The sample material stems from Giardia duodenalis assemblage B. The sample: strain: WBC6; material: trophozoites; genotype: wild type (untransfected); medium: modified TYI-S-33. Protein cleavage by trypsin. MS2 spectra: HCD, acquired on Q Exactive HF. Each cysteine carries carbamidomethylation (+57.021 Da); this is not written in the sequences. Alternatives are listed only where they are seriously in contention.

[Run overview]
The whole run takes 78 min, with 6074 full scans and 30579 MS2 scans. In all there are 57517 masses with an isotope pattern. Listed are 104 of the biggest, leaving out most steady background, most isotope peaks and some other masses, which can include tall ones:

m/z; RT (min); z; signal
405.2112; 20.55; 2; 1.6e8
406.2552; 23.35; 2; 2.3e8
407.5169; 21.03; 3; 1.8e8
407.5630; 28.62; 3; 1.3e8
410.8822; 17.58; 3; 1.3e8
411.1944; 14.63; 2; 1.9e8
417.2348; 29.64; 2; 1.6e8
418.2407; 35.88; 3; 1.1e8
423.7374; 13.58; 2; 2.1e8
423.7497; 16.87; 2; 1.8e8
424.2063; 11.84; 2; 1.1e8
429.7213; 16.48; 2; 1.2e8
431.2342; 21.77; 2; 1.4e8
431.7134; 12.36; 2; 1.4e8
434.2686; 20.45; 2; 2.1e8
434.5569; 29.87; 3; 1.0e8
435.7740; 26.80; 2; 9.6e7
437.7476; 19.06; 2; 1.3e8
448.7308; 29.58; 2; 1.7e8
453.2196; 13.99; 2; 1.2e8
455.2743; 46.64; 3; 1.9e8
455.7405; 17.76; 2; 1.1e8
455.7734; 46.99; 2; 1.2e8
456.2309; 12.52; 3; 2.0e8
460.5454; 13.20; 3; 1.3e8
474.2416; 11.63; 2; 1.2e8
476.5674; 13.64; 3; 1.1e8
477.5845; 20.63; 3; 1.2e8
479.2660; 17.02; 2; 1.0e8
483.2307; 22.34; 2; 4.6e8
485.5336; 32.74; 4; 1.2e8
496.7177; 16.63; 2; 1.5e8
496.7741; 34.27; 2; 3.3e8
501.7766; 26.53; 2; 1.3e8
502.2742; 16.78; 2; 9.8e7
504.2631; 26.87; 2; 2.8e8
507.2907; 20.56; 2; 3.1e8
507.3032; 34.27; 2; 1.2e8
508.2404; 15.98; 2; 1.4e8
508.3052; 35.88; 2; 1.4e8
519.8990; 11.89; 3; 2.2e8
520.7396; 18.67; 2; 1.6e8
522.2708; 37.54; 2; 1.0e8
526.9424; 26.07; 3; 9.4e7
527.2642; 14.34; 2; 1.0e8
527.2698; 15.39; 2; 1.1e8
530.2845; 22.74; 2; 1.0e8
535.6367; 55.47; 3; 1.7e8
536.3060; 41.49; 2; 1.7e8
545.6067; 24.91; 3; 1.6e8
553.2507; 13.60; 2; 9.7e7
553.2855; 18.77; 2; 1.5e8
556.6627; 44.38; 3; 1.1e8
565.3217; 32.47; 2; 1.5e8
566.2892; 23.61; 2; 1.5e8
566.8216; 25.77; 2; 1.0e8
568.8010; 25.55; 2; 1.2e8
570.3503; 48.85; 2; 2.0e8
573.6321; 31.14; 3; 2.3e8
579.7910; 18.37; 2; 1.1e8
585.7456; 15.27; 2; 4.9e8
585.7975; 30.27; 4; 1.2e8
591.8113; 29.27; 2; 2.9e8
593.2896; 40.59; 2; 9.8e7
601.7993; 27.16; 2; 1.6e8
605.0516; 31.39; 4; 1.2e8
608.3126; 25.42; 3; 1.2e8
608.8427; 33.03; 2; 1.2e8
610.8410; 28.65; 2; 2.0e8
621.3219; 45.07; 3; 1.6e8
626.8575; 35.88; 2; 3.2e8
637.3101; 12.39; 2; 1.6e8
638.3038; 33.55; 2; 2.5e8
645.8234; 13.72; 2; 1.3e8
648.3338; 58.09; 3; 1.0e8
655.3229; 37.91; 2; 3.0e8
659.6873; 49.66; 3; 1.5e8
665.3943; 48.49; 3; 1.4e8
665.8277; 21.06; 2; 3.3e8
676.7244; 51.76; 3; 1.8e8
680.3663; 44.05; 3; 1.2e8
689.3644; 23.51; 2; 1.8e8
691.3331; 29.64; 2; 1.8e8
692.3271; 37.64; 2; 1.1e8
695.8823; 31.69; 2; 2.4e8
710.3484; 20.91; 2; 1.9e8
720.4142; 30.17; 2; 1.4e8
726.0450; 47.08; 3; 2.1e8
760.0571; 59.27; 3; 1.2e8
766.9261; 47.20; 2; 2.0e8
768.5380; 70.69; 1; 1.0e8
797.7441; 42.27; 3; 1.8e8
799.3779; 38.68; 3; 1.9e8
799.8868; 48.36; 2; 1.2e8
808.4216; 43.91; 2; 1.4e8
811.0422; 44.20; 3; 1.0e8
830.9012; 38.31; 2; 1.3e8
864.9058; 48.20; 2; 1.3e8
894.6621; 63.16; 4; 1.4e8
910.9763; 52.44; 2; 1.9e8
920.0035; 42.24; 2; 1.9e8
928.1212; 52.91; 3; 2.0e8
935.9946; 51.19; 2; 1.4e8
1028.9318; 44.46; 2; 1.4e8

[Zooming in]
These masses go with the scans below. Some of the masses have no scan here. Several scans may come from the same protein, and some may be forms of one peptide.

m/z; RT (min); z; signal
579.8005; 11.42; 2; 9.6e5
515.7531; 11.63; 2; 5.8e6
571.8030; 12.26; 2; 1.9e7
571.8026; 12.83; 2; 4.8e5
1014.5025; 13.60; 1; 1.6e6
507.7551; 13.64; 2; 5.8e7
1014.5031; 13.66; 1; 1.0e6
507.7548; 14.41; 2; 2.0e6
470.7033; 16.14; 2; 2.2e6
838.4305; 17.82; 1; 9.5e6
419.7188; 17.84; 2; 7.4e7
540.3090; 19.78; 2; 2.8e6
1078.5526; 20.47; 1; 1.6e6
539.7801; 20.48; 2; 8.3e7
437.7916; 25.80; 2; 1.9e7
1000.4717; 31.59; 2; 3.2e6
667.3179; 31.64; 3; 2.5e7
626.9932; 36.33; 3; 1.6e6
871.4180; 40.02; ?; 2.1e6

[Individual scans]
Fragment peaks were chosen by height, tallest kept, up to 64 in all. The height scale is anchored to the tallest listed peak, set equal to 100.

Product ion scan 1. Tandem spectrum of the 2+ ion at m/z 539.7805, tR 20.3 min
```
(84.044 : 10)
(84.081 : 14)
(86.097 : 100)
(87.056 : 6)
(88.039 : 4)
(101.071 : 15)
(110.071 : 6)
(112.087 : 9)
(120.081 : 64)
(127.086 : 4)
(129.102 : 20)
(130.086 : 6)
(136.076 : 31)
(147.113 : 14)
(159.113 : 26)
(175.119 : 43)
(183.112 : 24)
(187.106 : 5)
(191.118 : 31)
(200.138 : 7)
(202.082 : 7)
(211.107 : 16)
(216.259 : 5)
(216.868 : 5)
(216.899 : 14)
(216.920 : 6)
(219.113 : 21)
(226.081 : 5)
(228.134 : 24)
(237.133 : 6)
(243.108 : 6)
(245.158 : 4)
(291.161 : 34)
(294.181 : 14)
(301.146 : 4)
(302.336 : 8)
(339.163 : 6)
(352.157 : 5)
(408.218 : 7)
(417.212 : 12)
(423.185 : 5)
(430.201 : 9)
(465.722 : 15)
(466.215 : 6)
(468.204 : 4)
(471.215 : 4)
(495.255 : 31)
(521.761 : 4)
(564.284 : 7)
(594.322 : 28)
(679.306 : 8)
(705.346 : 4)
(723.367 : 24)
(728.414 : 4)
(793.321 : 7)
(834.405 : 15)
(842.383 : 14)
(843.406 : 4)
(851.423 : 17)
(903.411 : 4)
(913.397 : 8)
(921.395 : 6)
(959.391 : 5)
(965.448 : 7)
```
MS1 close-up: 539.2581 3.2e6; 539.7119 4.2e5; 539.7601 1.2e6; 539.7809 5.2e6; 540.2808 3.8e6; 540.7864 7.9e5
Peak labels:
84.044,imm. E-H2O
84.081,imm. K-NH3
86.097,imm. L/I
87.056,imm. N
101.071,imm. Q
120.081,imm. F
129.102,y1-H2O
130.086,y1-NH3
147.113,y1
159.113,internal VS-CO
187.106,internal VS
200.138,a2
202.082,internal SN
211.107,b2-NH3
228.134,b2
243.108,internal NQ
294.181,y2
339.163,b3-NH3
417.212,y7-H2O^2
468.204,b4-NH3
495.255,y4
594.322,y5
723.367,y6
834.405,y7-NH3
851.423,y7
Top candidate: LNQEVSNFK (confidence 99%)
From: Gamma giardin (QR46_3560, A0A132NQX6)

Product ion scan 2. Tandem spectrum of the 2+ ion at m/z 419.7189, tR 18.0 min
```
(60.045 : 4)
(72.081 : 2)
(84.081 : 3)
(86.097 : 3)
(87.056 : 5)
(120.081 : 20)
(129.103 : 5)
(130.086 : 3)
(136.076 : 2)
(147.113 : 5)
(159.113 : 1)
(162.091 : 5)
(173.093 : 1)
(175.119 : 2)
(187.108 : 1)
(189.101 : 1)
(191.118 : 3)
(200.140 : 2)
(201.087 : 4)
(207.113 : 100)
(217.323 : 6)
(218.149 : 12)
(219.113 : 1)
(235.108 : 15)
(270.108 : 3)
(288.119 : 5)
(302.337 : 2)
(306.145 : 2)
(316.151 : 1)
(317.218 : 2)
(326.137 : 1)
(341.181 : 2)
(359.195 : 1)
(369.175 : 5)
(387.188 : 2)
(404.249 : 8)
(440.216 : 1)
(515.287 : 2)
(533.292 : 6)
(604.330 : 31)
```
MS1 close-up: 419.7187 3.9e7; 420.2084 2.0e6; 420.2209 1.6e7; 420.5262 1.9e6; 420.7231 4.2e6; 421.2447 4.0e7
Peak labels:
60.045,a1
72.081,imm. V
84.081,imm. K-NH3
120.081,imm. F
129.103,y1-H2O
130.086,y1-NH3
147.113,y1
159.113,internal SV-CO
173.093,internal AE-CO
187.108,internal SV
191.118,internal FA-CO
200.140,y2-H2O
201.087,internal AE
207.113,a2
218.149,y2
219.113,internal FA
235.108,b2
270.108,internal AES-H2O
288.119,internal AES
306.145,b3
316.151,internal ESV
317.218,y3
387.188,internal AESV
404.249,y4
515.287,y5-H2O
533.292,y5
604.330,y6
Top candidate: SFAESVAK (confidence 99%)
From: Gamma giardin (QR46_3560, A0A132NQX6)

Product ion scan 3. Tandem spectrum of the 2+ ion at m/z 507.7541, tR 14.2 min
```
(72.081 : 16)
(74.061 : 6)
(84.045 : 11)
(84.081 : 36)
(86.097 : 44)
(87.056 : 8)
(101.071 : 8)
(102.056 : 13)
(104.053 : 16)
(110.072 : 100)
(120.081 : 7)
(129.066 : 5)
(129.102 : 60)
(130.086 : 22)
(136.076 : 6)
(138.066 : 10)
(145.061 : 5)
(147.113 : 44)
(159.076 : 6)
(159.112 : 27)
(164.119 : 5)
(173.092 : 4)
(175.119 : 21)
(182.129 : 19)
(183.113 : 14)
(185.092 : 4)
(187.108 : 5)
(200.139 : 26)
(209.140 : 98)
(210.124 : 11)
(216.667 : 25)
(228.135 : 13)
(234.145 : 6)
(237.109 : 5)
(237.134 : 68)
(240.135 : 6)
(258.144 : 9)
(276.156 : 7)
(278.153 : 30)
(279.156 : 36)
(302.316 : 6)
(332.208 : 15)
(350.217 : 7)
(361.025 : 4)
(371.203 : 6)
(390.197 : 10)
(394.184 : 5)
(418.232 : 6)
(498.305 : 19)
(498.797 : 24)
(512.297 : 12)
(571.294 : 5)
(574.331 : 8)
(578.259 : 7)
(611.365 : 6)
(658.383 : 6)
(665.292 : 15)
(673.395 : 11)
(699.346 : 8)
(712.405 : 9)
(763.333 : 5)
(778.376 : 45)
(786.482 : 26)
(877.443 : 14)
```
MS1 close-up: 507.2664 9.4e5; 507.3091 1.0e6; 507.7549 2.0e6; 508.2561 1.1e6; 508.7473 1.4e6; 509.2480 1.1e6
Peak labels:
72.081,imm. V
84.045,imm. E-H2O
84.081,imm. K-NH3
86.097,imm. L/I
87.056,imm. N
102.056,imm. E
104.053,imm. M
110.072,imm. H
129.102,y1-H2O
130.086,y1-NH3
145.061,internal SG
147.113,y1
209.140,a2
210.124,b4-H2O^2
237.134,b2
258.144,y2-H2O
276.156,y2
332.208,b3-H2O
350.217,b3
390.197,y3
578.259,y5
665.292,y6
778.376,y7
877.443,y8
Top candidate: HVISGMNEK (confidence 99%)
From: Gamma giardin (QR46_3560, A0A132NQX6)
Probable co-eluting peptide: QVIVRPSSK (2+, m/z 507.31): b2 228.135, y2 234.145, y4 418.232, y5 574.331, y6 673.395, y7 786.482

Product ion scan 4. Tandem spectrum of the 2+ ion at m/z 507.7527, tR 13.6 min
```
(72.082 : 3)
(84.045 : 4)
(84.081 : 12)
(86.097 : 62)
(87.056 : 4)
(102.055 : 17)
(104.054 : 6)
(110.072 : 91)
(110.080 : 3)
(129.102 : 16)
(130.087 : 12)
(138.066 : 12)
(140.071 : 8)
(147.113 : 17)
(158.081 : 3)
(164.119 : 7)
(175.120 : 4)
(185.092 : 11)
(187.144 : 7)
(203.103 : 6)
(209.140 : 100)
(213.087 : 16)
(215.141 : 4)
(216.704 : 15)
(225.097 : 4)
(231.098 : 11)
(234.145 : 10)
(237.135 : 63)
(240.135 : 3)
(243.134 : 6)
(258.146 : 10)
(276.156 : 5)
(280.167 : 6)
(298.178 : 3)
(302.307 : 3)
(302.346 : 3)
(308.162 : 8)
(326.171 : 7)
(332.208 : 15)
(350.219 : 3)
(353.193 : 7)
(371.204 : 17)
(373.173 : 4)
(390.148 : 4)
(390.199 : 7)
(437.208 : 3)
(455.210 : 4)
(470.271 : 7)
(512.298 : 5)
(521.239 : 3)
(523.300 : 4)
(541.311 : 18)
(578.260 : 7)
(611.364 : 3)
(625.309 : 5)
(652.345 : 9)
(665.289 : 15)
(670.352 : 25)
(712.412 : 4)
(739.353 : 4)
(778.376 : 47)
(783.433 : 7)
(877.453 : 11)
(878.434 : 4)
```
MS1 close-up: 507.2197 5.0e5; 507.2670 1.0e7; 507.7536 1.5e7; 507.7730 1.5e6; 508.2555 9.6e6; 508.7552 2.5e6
Same precursor as scan 3. Recurring here: that scan's b3, y1, y2, y3, y5, y6, y7 and y8.
Peak labels:
72.082,imm. V
84.045,imm. E-H2O
84.081,imm. K-NH3
86.097,imm. L/I
87.056,imm. N
102.055,imm. E
104.054,imm. M
110.072,imm. H
129.102,y1-H2O
130.087,y1-NH3
147.113,y1
209.140,a2
237.135,b2
258.146,y2-H2O
276.156,y2
332.208,b3-H2O
350.219,b3
373.173,y3-NH3
390.199,y3
521.239,y4
578.260,y5
625.309,b6
665.289,y6
739.353,b7
778.376,y7
877.453,y8
Top candidate: HVISGMNEK (confidence 90%)
From: Gamma giardin (QR46_3560, A0A132NQX6)

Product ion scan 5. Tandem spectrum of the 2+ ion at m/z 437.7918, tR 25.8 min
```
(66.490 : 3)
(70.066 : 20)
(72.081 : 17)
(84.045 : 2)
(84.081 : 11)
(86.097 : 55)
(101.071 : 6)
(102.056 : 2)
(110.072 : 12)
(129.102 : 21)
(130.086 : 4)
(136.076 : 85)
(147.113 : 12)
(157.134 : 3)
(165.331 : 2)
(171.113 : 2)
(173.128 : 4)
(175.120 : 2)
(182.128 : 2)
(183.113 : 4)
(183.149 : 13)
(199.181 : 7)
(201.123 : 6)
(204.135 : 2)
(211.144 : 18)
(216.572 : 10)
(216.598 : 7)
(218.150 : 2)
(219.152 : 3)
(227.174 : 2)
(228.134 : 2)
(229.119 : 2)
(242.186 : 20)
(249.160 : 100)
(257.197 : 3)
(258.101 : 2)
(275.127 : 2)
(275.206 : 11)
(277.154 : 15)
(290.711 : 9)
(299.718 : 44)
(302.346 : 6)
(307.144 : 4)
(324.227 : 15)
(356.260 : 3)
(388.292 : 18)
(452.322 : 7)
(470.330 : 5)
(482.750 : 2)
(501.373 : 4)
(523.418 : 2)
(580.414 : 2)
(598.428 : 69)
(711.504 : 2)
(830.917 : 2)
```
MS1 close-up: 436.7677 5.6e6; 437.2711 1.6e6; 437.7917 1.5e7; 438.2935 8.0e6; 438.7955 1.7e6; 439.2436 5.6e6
Peak labels:
70.066,imm. P
84.081,imm. K-NH3
86.097,imm. L/I
129.102,y1-H2O
130.086,y1-NH3
136.076,imm. Y
147.113,y1
183.149,internal LP-CO
199.181,internal IL-CO
211.144,internal LP
227.174,internal IL
242.186,internal LK
249.160,a2
257.197,y2-H2O
275.206,y2
277.154,b2
299.718,y5^2
324.227,internal LPI
356.260,y6^2
388.292,y3
452.322,internal PILK
501.373,y4
598.428,y5
Top candidate: YLPILKK (confidence 99%)
From: Gamma giardin (QR46_3560, A0A132NQX6)

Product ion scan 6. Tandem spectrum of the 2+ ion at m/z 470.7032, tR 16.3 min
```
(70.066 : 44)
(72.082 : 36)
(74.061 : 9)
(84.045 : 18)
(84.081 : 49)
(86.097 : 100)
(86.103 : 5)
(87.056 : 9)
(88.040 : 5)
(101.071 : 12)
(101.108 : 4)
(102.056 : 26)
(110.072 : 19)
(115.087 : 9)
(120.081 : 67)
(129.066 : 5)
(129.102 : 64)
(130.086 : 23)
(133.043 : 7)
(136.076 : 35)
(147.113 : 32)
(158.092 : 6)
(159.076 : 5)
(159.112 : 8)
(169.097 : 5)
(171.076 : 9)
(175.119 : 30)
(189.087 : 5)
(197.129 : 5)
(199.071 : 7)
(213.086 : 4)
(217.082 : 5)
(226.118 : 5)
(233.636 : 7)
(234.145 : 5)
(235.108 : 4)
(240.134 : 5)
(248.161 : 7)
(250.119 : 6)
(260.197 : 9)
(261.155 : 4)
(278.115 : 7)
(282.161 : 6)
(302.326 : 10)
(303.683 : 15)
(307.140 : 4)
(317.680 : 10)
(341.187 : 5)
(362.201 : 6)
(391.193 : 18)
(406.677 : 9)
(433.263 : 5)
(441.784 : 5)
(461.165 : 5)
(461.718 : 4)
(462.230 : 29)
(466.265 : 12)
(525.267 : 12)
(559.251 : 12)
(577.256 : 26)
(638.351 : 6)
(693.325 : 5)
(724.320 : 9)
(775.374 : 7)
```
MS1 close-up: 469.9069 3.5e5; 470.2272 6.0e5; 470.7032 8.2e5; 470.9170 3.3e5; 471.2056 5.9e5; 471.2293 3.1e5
Peak labels:
84.045,imm. E-H2O
88.040,imm. D
102.056,a1
120.081,imm. F
158.092,y1-NH3
175.119,y1
189.087,a2
199.071,b2-H2O
217.082,b2
391.193,y3
461.165,b4-H2O
462.230,y4
559.251,y5-H2O
577.256,y5
724.320,y6
Top candidate: ESFDASER (confidence 99%)
From: Gamma giardin (QR46_3560, A0A132NQX6)

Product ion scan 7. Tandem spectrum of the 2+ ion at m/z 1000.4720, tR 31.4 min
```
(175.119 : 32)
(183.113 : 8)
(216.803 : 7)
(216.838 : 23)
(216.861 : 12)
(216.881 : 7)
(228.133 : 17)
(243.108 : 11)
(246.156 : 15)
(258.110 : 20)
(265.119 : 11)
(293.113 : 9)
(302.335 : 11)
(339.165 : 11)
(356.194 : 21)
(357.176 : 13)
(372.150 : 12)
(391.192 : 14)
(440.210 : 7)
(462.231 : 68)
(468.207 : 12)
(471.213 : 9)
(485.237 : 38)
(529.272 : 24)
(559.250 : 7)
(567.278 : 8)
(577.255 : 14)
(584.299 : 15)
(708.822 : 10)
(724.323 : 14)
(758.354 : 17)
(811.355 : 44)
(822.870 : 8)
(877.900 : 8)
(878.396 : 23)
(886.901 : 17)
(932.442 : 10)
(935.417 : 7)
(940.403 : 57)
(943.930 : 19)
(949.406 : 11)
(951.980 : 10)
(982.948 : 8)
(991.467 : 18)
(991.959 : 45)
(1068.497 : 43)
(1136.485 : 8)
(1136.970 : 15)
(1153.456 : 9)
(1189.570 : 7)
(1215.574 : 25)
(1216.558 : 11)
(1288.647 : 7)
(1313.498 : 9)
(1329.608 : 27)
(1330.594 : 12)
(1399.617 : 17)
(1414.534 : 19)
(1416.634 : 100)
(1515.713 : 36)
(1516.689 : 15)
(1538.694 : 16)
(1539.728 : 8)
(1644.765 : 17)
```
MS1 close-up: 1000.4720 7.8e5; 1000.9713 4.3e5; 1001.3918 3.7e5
Against scan 1, the neutral mass is about 921.38 Da heavier. Shared peaks include scan 1's b2. Shifted by that mass: scan 1's y1 to 1068.497 (y9 here), y2 to 1215.574 (y10 here), y4 to 1416.634 (y12 here), y5 to 1515.713 (y13 here), y6 to 1644.765 (y14 here).
Peak labels:
175.119,y1
228.133,b2
243.108,internal NQ
258.110,internal QE
339.165,b3-NH3
356.194,b3
357.176,internal QEV
372.150,internal NQE
391.192,y3
462.231,y4
468.207,b4-NH3
485.237,b4
559.250,y5-H2O
567.278,b5-NH3
577.255,y5
584.299,b5
708.822,y12^2
724.323,y6
758.354,y13^2
811.355,y7
822.870,y14^2
877.900,y15-H2O^2
878.396,y15-NH3^2
886.901,y15^2
932.442,b8
935.417,y16-NH3^2
940.403,y8
943.930,y16^2
991.467,parent-H2O^2
991.959,parent-NH3^2
1068.497,y9
1189.570,b10
1215.574,y10
1329.608,y11
1399.617,y12-NH3
1416.634,y12
1515.713,y13
1538.694,b13
1644.765,y14
Top candidate: LNQEVSNFKESFDASER (confidence 99%)
From: Gamma giardin (QR46_3560, A0A132NQX6)

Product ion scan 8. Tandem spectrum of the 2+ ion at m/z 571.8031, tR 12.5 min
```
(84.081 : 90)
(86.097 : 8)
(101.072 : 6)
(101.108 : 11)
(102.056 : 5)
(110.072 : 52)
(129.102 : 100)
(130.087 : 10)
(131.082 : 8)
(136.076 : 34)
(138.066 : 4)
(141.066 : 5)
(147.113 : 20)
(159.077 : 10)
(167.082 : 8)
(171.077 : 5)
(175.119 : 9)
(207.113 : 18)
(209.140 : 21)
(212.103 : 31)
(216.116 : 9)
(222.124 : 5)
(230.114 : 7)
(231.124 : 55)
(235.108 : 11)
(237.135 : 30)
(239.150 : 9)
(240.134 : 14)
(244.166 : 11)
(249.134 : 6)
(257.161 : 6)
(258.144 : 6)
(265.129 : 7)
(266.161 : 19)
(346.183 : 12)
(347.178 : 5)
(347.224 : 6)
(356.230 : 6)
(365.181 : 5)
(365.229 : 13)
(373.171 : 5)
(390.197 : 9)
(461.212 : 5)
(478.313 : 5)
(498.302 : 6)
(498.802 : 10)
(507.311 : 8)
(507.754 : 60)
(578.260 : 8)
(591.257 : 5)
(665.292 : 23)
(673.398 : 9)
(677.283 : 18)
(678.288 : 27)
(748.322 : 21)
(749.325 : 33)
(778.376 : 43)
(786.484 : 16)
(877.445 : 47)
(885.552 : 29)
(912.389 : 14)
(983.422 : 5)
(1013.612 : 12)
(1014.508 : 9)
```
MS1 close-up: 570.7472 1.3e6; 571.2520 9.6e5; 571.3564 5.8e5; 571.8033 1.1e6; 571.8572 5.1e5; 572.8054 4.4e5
Compared with scan 3, this peptide measures about 128.10 Da heavier. Recurring here: that scan's y1, y3, y5, y6, y7 and y8. Shifted by that mass: scan 3's b2 to 365.229 (b3 here), b3 to 478.313 (b4 here).
Peak labels:
84.081,imm. K-NH3
86.097,imm. L/I
101.108,a1
102.056,imm. E
110.072,imm. H
129.102,y1-H2O
130.087,y1-NH3
147.113,y1
249.134,b2-NH3
258.144,y2-H2O
266.161,b2
365.229,b3
373.171,y3-NH3
390.197,y3
478.313,b4
507.754,y9^2
578.260,y5
665.292,y6
778.376,y7
877.445,y8
1014.508,y9
Top candidate: KHVISGMNEK (confidence 99%)
From: Gamma giardin (QR46_3560, A0A132NQX6)
Probable co-eluting peptide: ASAYASEDNGR (2+, m/z 570.75): b2 159.077, y1 175.119, b3 230.114, y3 346.183, y4 461.212, y6 677.283, y7 748.322

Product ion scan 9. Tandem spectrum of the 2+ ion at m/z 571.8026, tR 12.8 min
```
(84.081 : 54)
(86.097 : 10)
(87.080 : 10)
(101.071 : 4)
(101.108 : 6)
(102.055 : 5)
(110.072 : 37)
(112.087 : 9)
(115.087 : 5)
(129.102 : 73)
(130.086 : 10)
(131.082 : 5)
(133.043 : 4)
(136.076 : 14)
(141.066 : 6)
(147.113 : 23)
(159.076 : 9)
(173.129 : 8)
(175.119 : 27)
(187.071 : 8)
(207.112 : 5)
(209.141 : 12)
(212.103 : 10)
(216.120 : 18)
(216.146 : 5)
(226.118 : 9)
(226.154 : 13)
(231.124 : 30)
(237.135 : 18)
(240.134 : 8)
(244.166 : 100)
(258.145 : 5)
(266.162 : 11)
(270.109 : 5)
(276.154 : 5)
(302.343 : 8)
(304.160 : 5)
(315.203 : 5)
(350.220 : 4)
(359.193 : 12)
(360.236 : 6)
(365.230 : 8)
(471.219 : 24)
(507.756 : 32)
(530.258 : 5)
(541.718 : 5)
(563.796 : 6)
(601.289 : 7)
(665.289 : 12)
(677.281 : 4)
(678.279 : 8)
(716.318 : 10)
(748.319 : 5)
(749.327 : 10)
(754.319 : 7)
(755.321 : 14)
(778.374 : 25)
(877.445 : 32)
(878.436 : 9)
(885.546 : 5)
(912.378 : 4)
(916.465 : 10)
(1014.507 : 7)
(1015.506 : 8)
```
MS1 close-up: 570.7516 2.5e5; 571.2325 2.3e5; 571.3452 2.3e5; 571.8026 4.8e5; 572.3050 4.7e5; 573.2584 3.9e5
The same precursor as scan 8 and at about the same time. The peaks in common include scan 8's b2, b3, y1, y6, y7, y8, y9 and y9^2.
Peak labels:
84.081,imm. K-NH3
86.097,imm. L/I
101.108,a1
102.055,imm. E
110.072,imm. H
129.102,y1-H2O
130.086,y1-NH3
147.113,y1
258.145,y2-H2O
266.162,b2
276.154,y2
350.220,internal HVI
365.230,b3
507.756,y9^2
665.289,y6
778.374,y7
877.445,y8
1014.507,y9
1015.506,y9 isotope
Top candidate: KHVISGMNEK (confidence 99%)
From: Gamma giardin (QR46_3560, A0A132NQX6)

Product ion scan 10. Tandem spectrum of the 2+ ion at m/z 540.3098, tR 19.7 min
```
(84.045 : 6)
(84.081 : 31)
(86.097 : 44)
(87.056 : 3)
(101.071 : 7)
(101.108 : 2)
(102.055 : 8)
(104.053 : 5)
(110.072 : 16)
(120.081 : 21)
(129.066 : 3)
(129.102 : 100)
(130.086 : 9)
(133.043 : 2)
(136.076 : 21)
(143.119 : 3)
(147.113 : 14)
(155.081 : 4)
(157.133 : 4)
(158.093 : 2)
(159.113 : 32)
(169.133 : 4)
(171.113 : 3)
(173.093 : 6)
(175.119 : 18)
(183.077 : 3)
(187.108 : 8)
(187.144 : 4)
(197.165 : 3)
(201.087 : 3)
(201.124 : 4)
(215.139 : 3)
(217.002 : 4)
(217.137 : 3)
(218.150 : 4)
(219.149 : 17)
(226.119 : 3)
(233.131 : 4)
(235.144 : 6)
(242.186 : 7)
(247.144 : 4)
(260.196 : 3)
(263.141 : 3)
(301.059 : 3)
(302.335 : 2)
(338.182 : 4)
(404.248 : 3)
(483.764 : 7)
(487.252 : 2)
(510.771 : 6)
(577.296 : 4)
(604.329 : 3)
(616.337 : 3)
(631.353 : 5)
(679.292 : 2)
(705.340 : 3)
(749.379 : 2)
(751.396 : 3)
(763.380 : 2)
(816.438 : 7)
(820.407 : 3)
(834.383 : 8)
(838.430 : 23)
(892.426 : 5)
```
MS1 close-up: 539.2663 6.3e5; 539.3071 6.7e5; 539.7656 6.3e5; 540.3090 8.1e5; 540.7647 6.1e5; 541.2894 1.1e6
Relative to scan 2, this peptide measures about 241.18 Da heavier. The peaks in common include that scan's y1, y2, y4 and y6.
Peak labels:
84.045,imm. E-H2O
84.081,imm. K-NH3
86.097,imm. L/I
101.108,imm. K
102.055,imm. E
120.081,imm. F
129.102,y1-H2O
130.086,y1-NH3
147.113,y1
201.124,y2-NH3
218.150,y2
242.186,b2
404.248,y4
483.764,y9^2
604.329,y6
751.396,y7
838.430,y8
Top candidate: IKSFAESVAK (confidence 99%)
From: Gamma giardin (QR46_3560, A0A132NQX6)

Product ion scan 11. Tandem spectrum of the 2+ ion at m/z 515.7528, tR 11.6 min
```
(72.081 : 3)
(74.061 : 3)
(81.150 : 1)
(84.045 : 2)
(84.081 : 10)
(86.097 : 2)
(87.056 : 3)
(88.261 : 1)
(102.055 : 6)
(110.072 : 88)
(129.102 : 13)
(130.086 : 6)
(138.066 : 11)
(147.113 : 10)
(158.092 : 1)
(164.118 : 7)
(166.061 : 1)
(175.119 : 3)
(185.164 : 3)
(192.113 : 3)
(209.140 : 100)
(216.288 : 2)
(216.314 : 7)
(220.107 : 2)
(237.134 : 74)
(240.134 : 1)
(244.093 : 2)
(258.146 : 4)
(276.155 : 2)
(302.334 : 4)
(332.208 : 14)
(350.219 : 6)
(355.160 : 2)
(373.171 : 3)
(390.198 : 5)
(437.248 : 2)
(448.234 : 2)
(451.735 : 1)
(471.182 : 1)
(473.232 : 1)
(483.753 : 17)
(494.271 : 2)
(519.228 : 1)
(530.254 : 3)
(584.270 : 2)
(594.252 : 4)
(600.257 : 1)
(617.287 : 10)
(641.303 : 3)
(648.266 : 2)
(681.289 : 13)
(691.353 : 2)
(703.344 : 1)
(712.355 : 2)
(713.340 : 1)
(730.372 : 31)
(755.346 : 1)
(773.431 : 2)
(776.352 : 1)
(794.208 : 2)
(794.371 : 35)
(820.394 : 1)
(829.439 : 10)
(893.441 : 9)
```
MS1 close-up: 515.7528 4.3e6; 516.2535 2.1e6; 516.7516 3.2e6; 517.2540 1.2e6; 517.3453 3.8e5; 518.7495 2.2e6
Relative to scan 3, the neutral mass is about 16.00 Da heavier. The peaks in common include that scan's b2, b3, y1, y2 and y3. Moved by the same mass: that scan's y5 to 594.252, y6 to 681.289, y7 to 794.371, y8 to 893.441.
Peak labels:
72.081,imm. V
84.045,imm. E-H2O
84.081,imm. K-NH3
86.097,imm. L/I
87.056,imm. N
102.055,imm. E
110.072,imm. H
129.102,y1-H2O
130.086,y1-NH3
147.113,y1
209.140,a2
237.134,b2
244.093,internal NE
258.146,y2-H2O
276.155,y2
332.208,b3-H2O
350.219,b3
373.171,y3-NH3
390.198,y3
437.248,b4
473.232,y4-CH4SO
483.753,parent-CH4SO^2
494.271,b5
519.228,y4-H2O
530.254,y5-CH4SO
594.252,y5
617.287,y6-CH4SO
641.303,b6
681.289,y6
691.353,b7-CH4SO
730.372,y7-CH4SO
755.346,b7
776.352,y7-H2O
794.371,y7
820.394,b8-CH4SO
829.439,y8-CH4SO
893.441,y8
Top candidate: HVISGM(+15.99)NEK (confidence 99%)
From: Gamma giardin (QR46_3560, A0A132NQX6)

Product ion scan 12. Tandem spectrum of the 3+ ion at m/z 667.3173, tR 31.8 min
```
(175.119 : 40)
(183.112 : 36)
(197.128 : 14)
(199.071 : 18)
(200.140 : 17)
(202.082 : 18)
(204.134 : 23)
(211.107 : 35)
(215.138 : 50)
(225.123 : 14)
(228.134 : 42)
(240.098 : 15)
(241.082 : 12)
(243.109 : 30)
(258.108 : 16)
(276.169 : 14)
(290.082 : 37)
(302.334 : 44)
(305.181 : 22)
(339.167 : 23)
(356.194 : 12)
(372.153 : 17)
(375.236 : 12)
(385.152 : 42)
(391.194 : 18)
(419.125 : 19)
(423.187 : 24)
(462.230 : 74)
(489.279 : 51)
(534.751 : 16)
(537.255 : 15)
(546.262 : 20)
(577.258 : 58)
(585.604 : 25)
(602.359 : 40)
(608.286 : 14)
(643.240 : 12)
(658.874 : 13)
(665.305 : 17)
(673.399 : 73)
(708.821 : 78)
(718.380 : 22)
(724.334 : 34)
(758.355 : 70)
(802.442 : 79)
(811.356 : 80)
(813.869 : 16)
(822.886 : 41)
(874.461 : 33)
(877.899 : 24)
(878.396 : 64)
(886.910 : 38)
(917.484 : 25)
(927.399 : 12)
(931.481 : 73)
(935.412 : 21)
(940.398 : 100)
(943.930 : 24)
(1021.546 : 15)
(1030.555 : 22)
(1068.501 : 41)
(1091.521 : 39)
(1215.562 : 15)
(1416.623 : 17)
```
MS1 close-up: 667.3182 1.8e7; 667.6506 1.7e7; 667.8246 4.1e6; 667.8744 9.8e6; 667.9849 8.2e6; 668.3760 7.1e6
Same neutral mass as scan 7, in a different charge state and at about the same time. The peaks in common include that scan's y9, y10, y12, y12^2, y13^2, y14^2, y15^2 and y16^2.
Peak labels:
175.119,y1
200.140,a2
202.082,internal SN
211.107,b2-NH3
228.134,b2
240.098,internal QE-H2O
243.109,internal NQ
258.108,internal QE
276.169,internal FK
339.167,b3-NH3
356.194,b3
372.153,internal NQE
391.194,y3
462.230,y4
534.751,y9^2
577.258,y5
608.286,y10^2
665.305,y11^2
708.821,y12^2
724.334,y6
758.355,y13^2
811.356,y7
813.869,y14-H2O^2
822.886,y14^2
877.899,y15-H2O^2
878.396,y15-NH3^2
886.910,y15^2
935.412,y16-NH3^2
940.398,y8
943.930,y16^2
1068.501,y9
1215.562,y10
1416.623,y12
Top candidate: LNQEVSNFKESFDASER (confidence 99%)
From: Gamma giardin (QR46_3560, A0A132NQX6)
Probable co-eluting peptide: ELCEEAINSIR (2+, m/z 667.32): y3 375.236, y4 489.279, y5 602.359, y6 673.399, y7 802.442, y8 931.481, y9 1091.521

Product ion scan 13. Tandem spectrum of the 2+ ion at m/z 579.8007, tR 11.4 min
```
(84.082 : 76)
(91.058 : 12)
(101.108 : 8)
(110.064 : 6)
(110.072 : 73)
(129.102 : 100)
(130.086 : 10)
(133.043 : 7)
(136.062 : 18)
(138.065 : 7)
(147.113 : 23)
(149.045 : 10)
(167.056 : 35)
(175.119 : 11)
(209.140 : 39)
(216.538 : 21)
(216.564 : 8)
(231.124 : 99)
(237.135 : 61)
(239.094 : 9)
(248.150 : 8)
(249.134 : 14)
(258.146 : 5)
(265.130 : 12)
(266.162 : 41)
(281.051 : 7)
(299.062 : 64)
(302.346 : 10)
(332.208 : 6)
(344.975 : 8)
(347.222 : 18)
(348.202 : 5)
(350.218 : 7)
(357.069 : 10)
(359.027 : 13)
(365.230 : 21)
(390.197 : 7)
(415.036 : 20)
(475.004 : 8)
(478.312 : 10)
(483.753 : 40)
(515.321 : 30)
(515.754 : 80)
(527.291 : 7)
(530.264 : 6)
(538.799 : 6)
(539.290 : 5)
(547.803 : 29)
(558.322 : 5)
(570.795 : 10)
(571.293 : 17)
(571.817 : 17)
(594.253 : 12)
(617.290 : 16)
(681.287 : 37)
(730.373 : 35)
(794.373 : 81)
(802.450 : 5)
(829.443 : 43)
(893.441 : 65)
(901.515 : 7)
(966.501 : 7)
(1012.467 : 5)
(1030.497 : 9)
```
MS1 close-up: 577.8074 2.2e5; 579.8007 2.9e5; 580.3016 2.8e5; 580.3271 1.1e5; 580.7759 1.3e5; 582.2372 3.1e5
Relative to scan 8, this peptide measures about 16.00 Da heavier. Shared peaks include scan 8's b2, b3, b4, y1 and y3. Shifted by that mass: that scan's y5 to 594.253, y6 to 681.287, y7 to 794.373, y8 to 893.441, y9 to 1030.497.
Peak labels:
84.082,imm. K-NH3
101.108,a1
110.072,imm. H
129.102,y1-H2O
130.086,y1-NH3
147.113,y1
248.150,b2-H2O
249.134,b2-NH3
258.146,y2-H2O
266.162,b2
347.222,b3-H2O
348.202,b3-NH3
350.218,internal HVI
365.230,b3
390.197,y3
478.312,b4
483.753,y9-CH4SO^2
515.754,y9^2
547.803,parent-CH4SO^2
570.795,parent-H2O^2
571.293,parent-NH3^2
594.253,y5
617.290,y6-CH4SO
681.287,y6
730.373,y7-CH4SO
794.373,y7
829.443,y8-CH4SO
893.441,y8
966.501,y9-CH4SO
1030.497,y9
Top candidate: KHVISGM(+15.99)NEK (confidence 99%)
From: Gamma giardin (QR46_3560, A0A132NQX6)

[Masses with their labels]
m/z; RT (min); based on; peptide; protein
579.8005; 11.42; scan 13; KHVISGM(+15.99)NEK; Gamma giardin (A0A132NQX6)
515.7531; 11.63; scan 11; HVISGM(+15.99)NEK; Gamma giardin (A0A132NQX6)
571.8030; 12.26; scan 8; KHVISGMNEK; Gamma giardin (A0A132NQX6)
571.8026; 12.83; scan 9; KHVISGMNEK; Gamma giardin (A0A132NQX6)
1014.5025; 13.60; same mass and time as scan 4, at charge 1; HVISGMNEK; Gamma giardin (A0A132NQX6)
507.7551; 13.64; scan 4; HVISGMNEK; Gamma giardin (A0A132NQX6)
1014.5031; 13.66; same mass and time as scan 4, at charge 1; HVISGMNEK; Gamma giardin (A0A132NQX6)
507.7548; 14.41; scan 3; HVISGMNEK; Gamma giardin (A0A132NQX6)
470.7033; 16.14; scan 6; ESFDASER; Gamma giardin (A0A132NQX6)
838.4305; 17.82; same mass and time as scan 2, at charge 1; SFAESVAK; Gamma giardin (A0A132NQX6)
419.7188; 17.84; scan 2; SFAESVAK; Gamma giardin (A0A132NQX6)
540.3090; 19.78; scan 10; IKSFAESVAK; Gamma giardin (A0A132NQX6)
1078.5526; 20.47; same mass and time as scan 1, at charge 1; LNQEVSNFK; Gamma giardin (A0A132NQX6)
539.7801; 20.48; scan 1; LNQEVSNFK; Gamma giardin (A0A132NQX6)
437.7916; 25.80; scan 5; YLPILKK; Gamma giardin (A0A132NQX6)
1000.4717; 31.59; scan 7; LNQEVSNFKESFDASER; Gamma giardin (A0A132NQX6)
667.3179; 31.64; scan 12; LNQEVSNFKESFDASER; Gamma giardin (A0A132NQX6)
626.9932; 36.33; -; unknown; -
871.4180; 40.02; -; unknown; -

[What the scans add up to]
- Scans 1, 2, 3, 4, 5, 6, 7, 8, 9, 10, 11, 12 and 13: 8 peptides of Gamma giardin (QR46_3560, A0A132NQX6). These scans cover residues 208-224 and 231-257 of its 311 residues.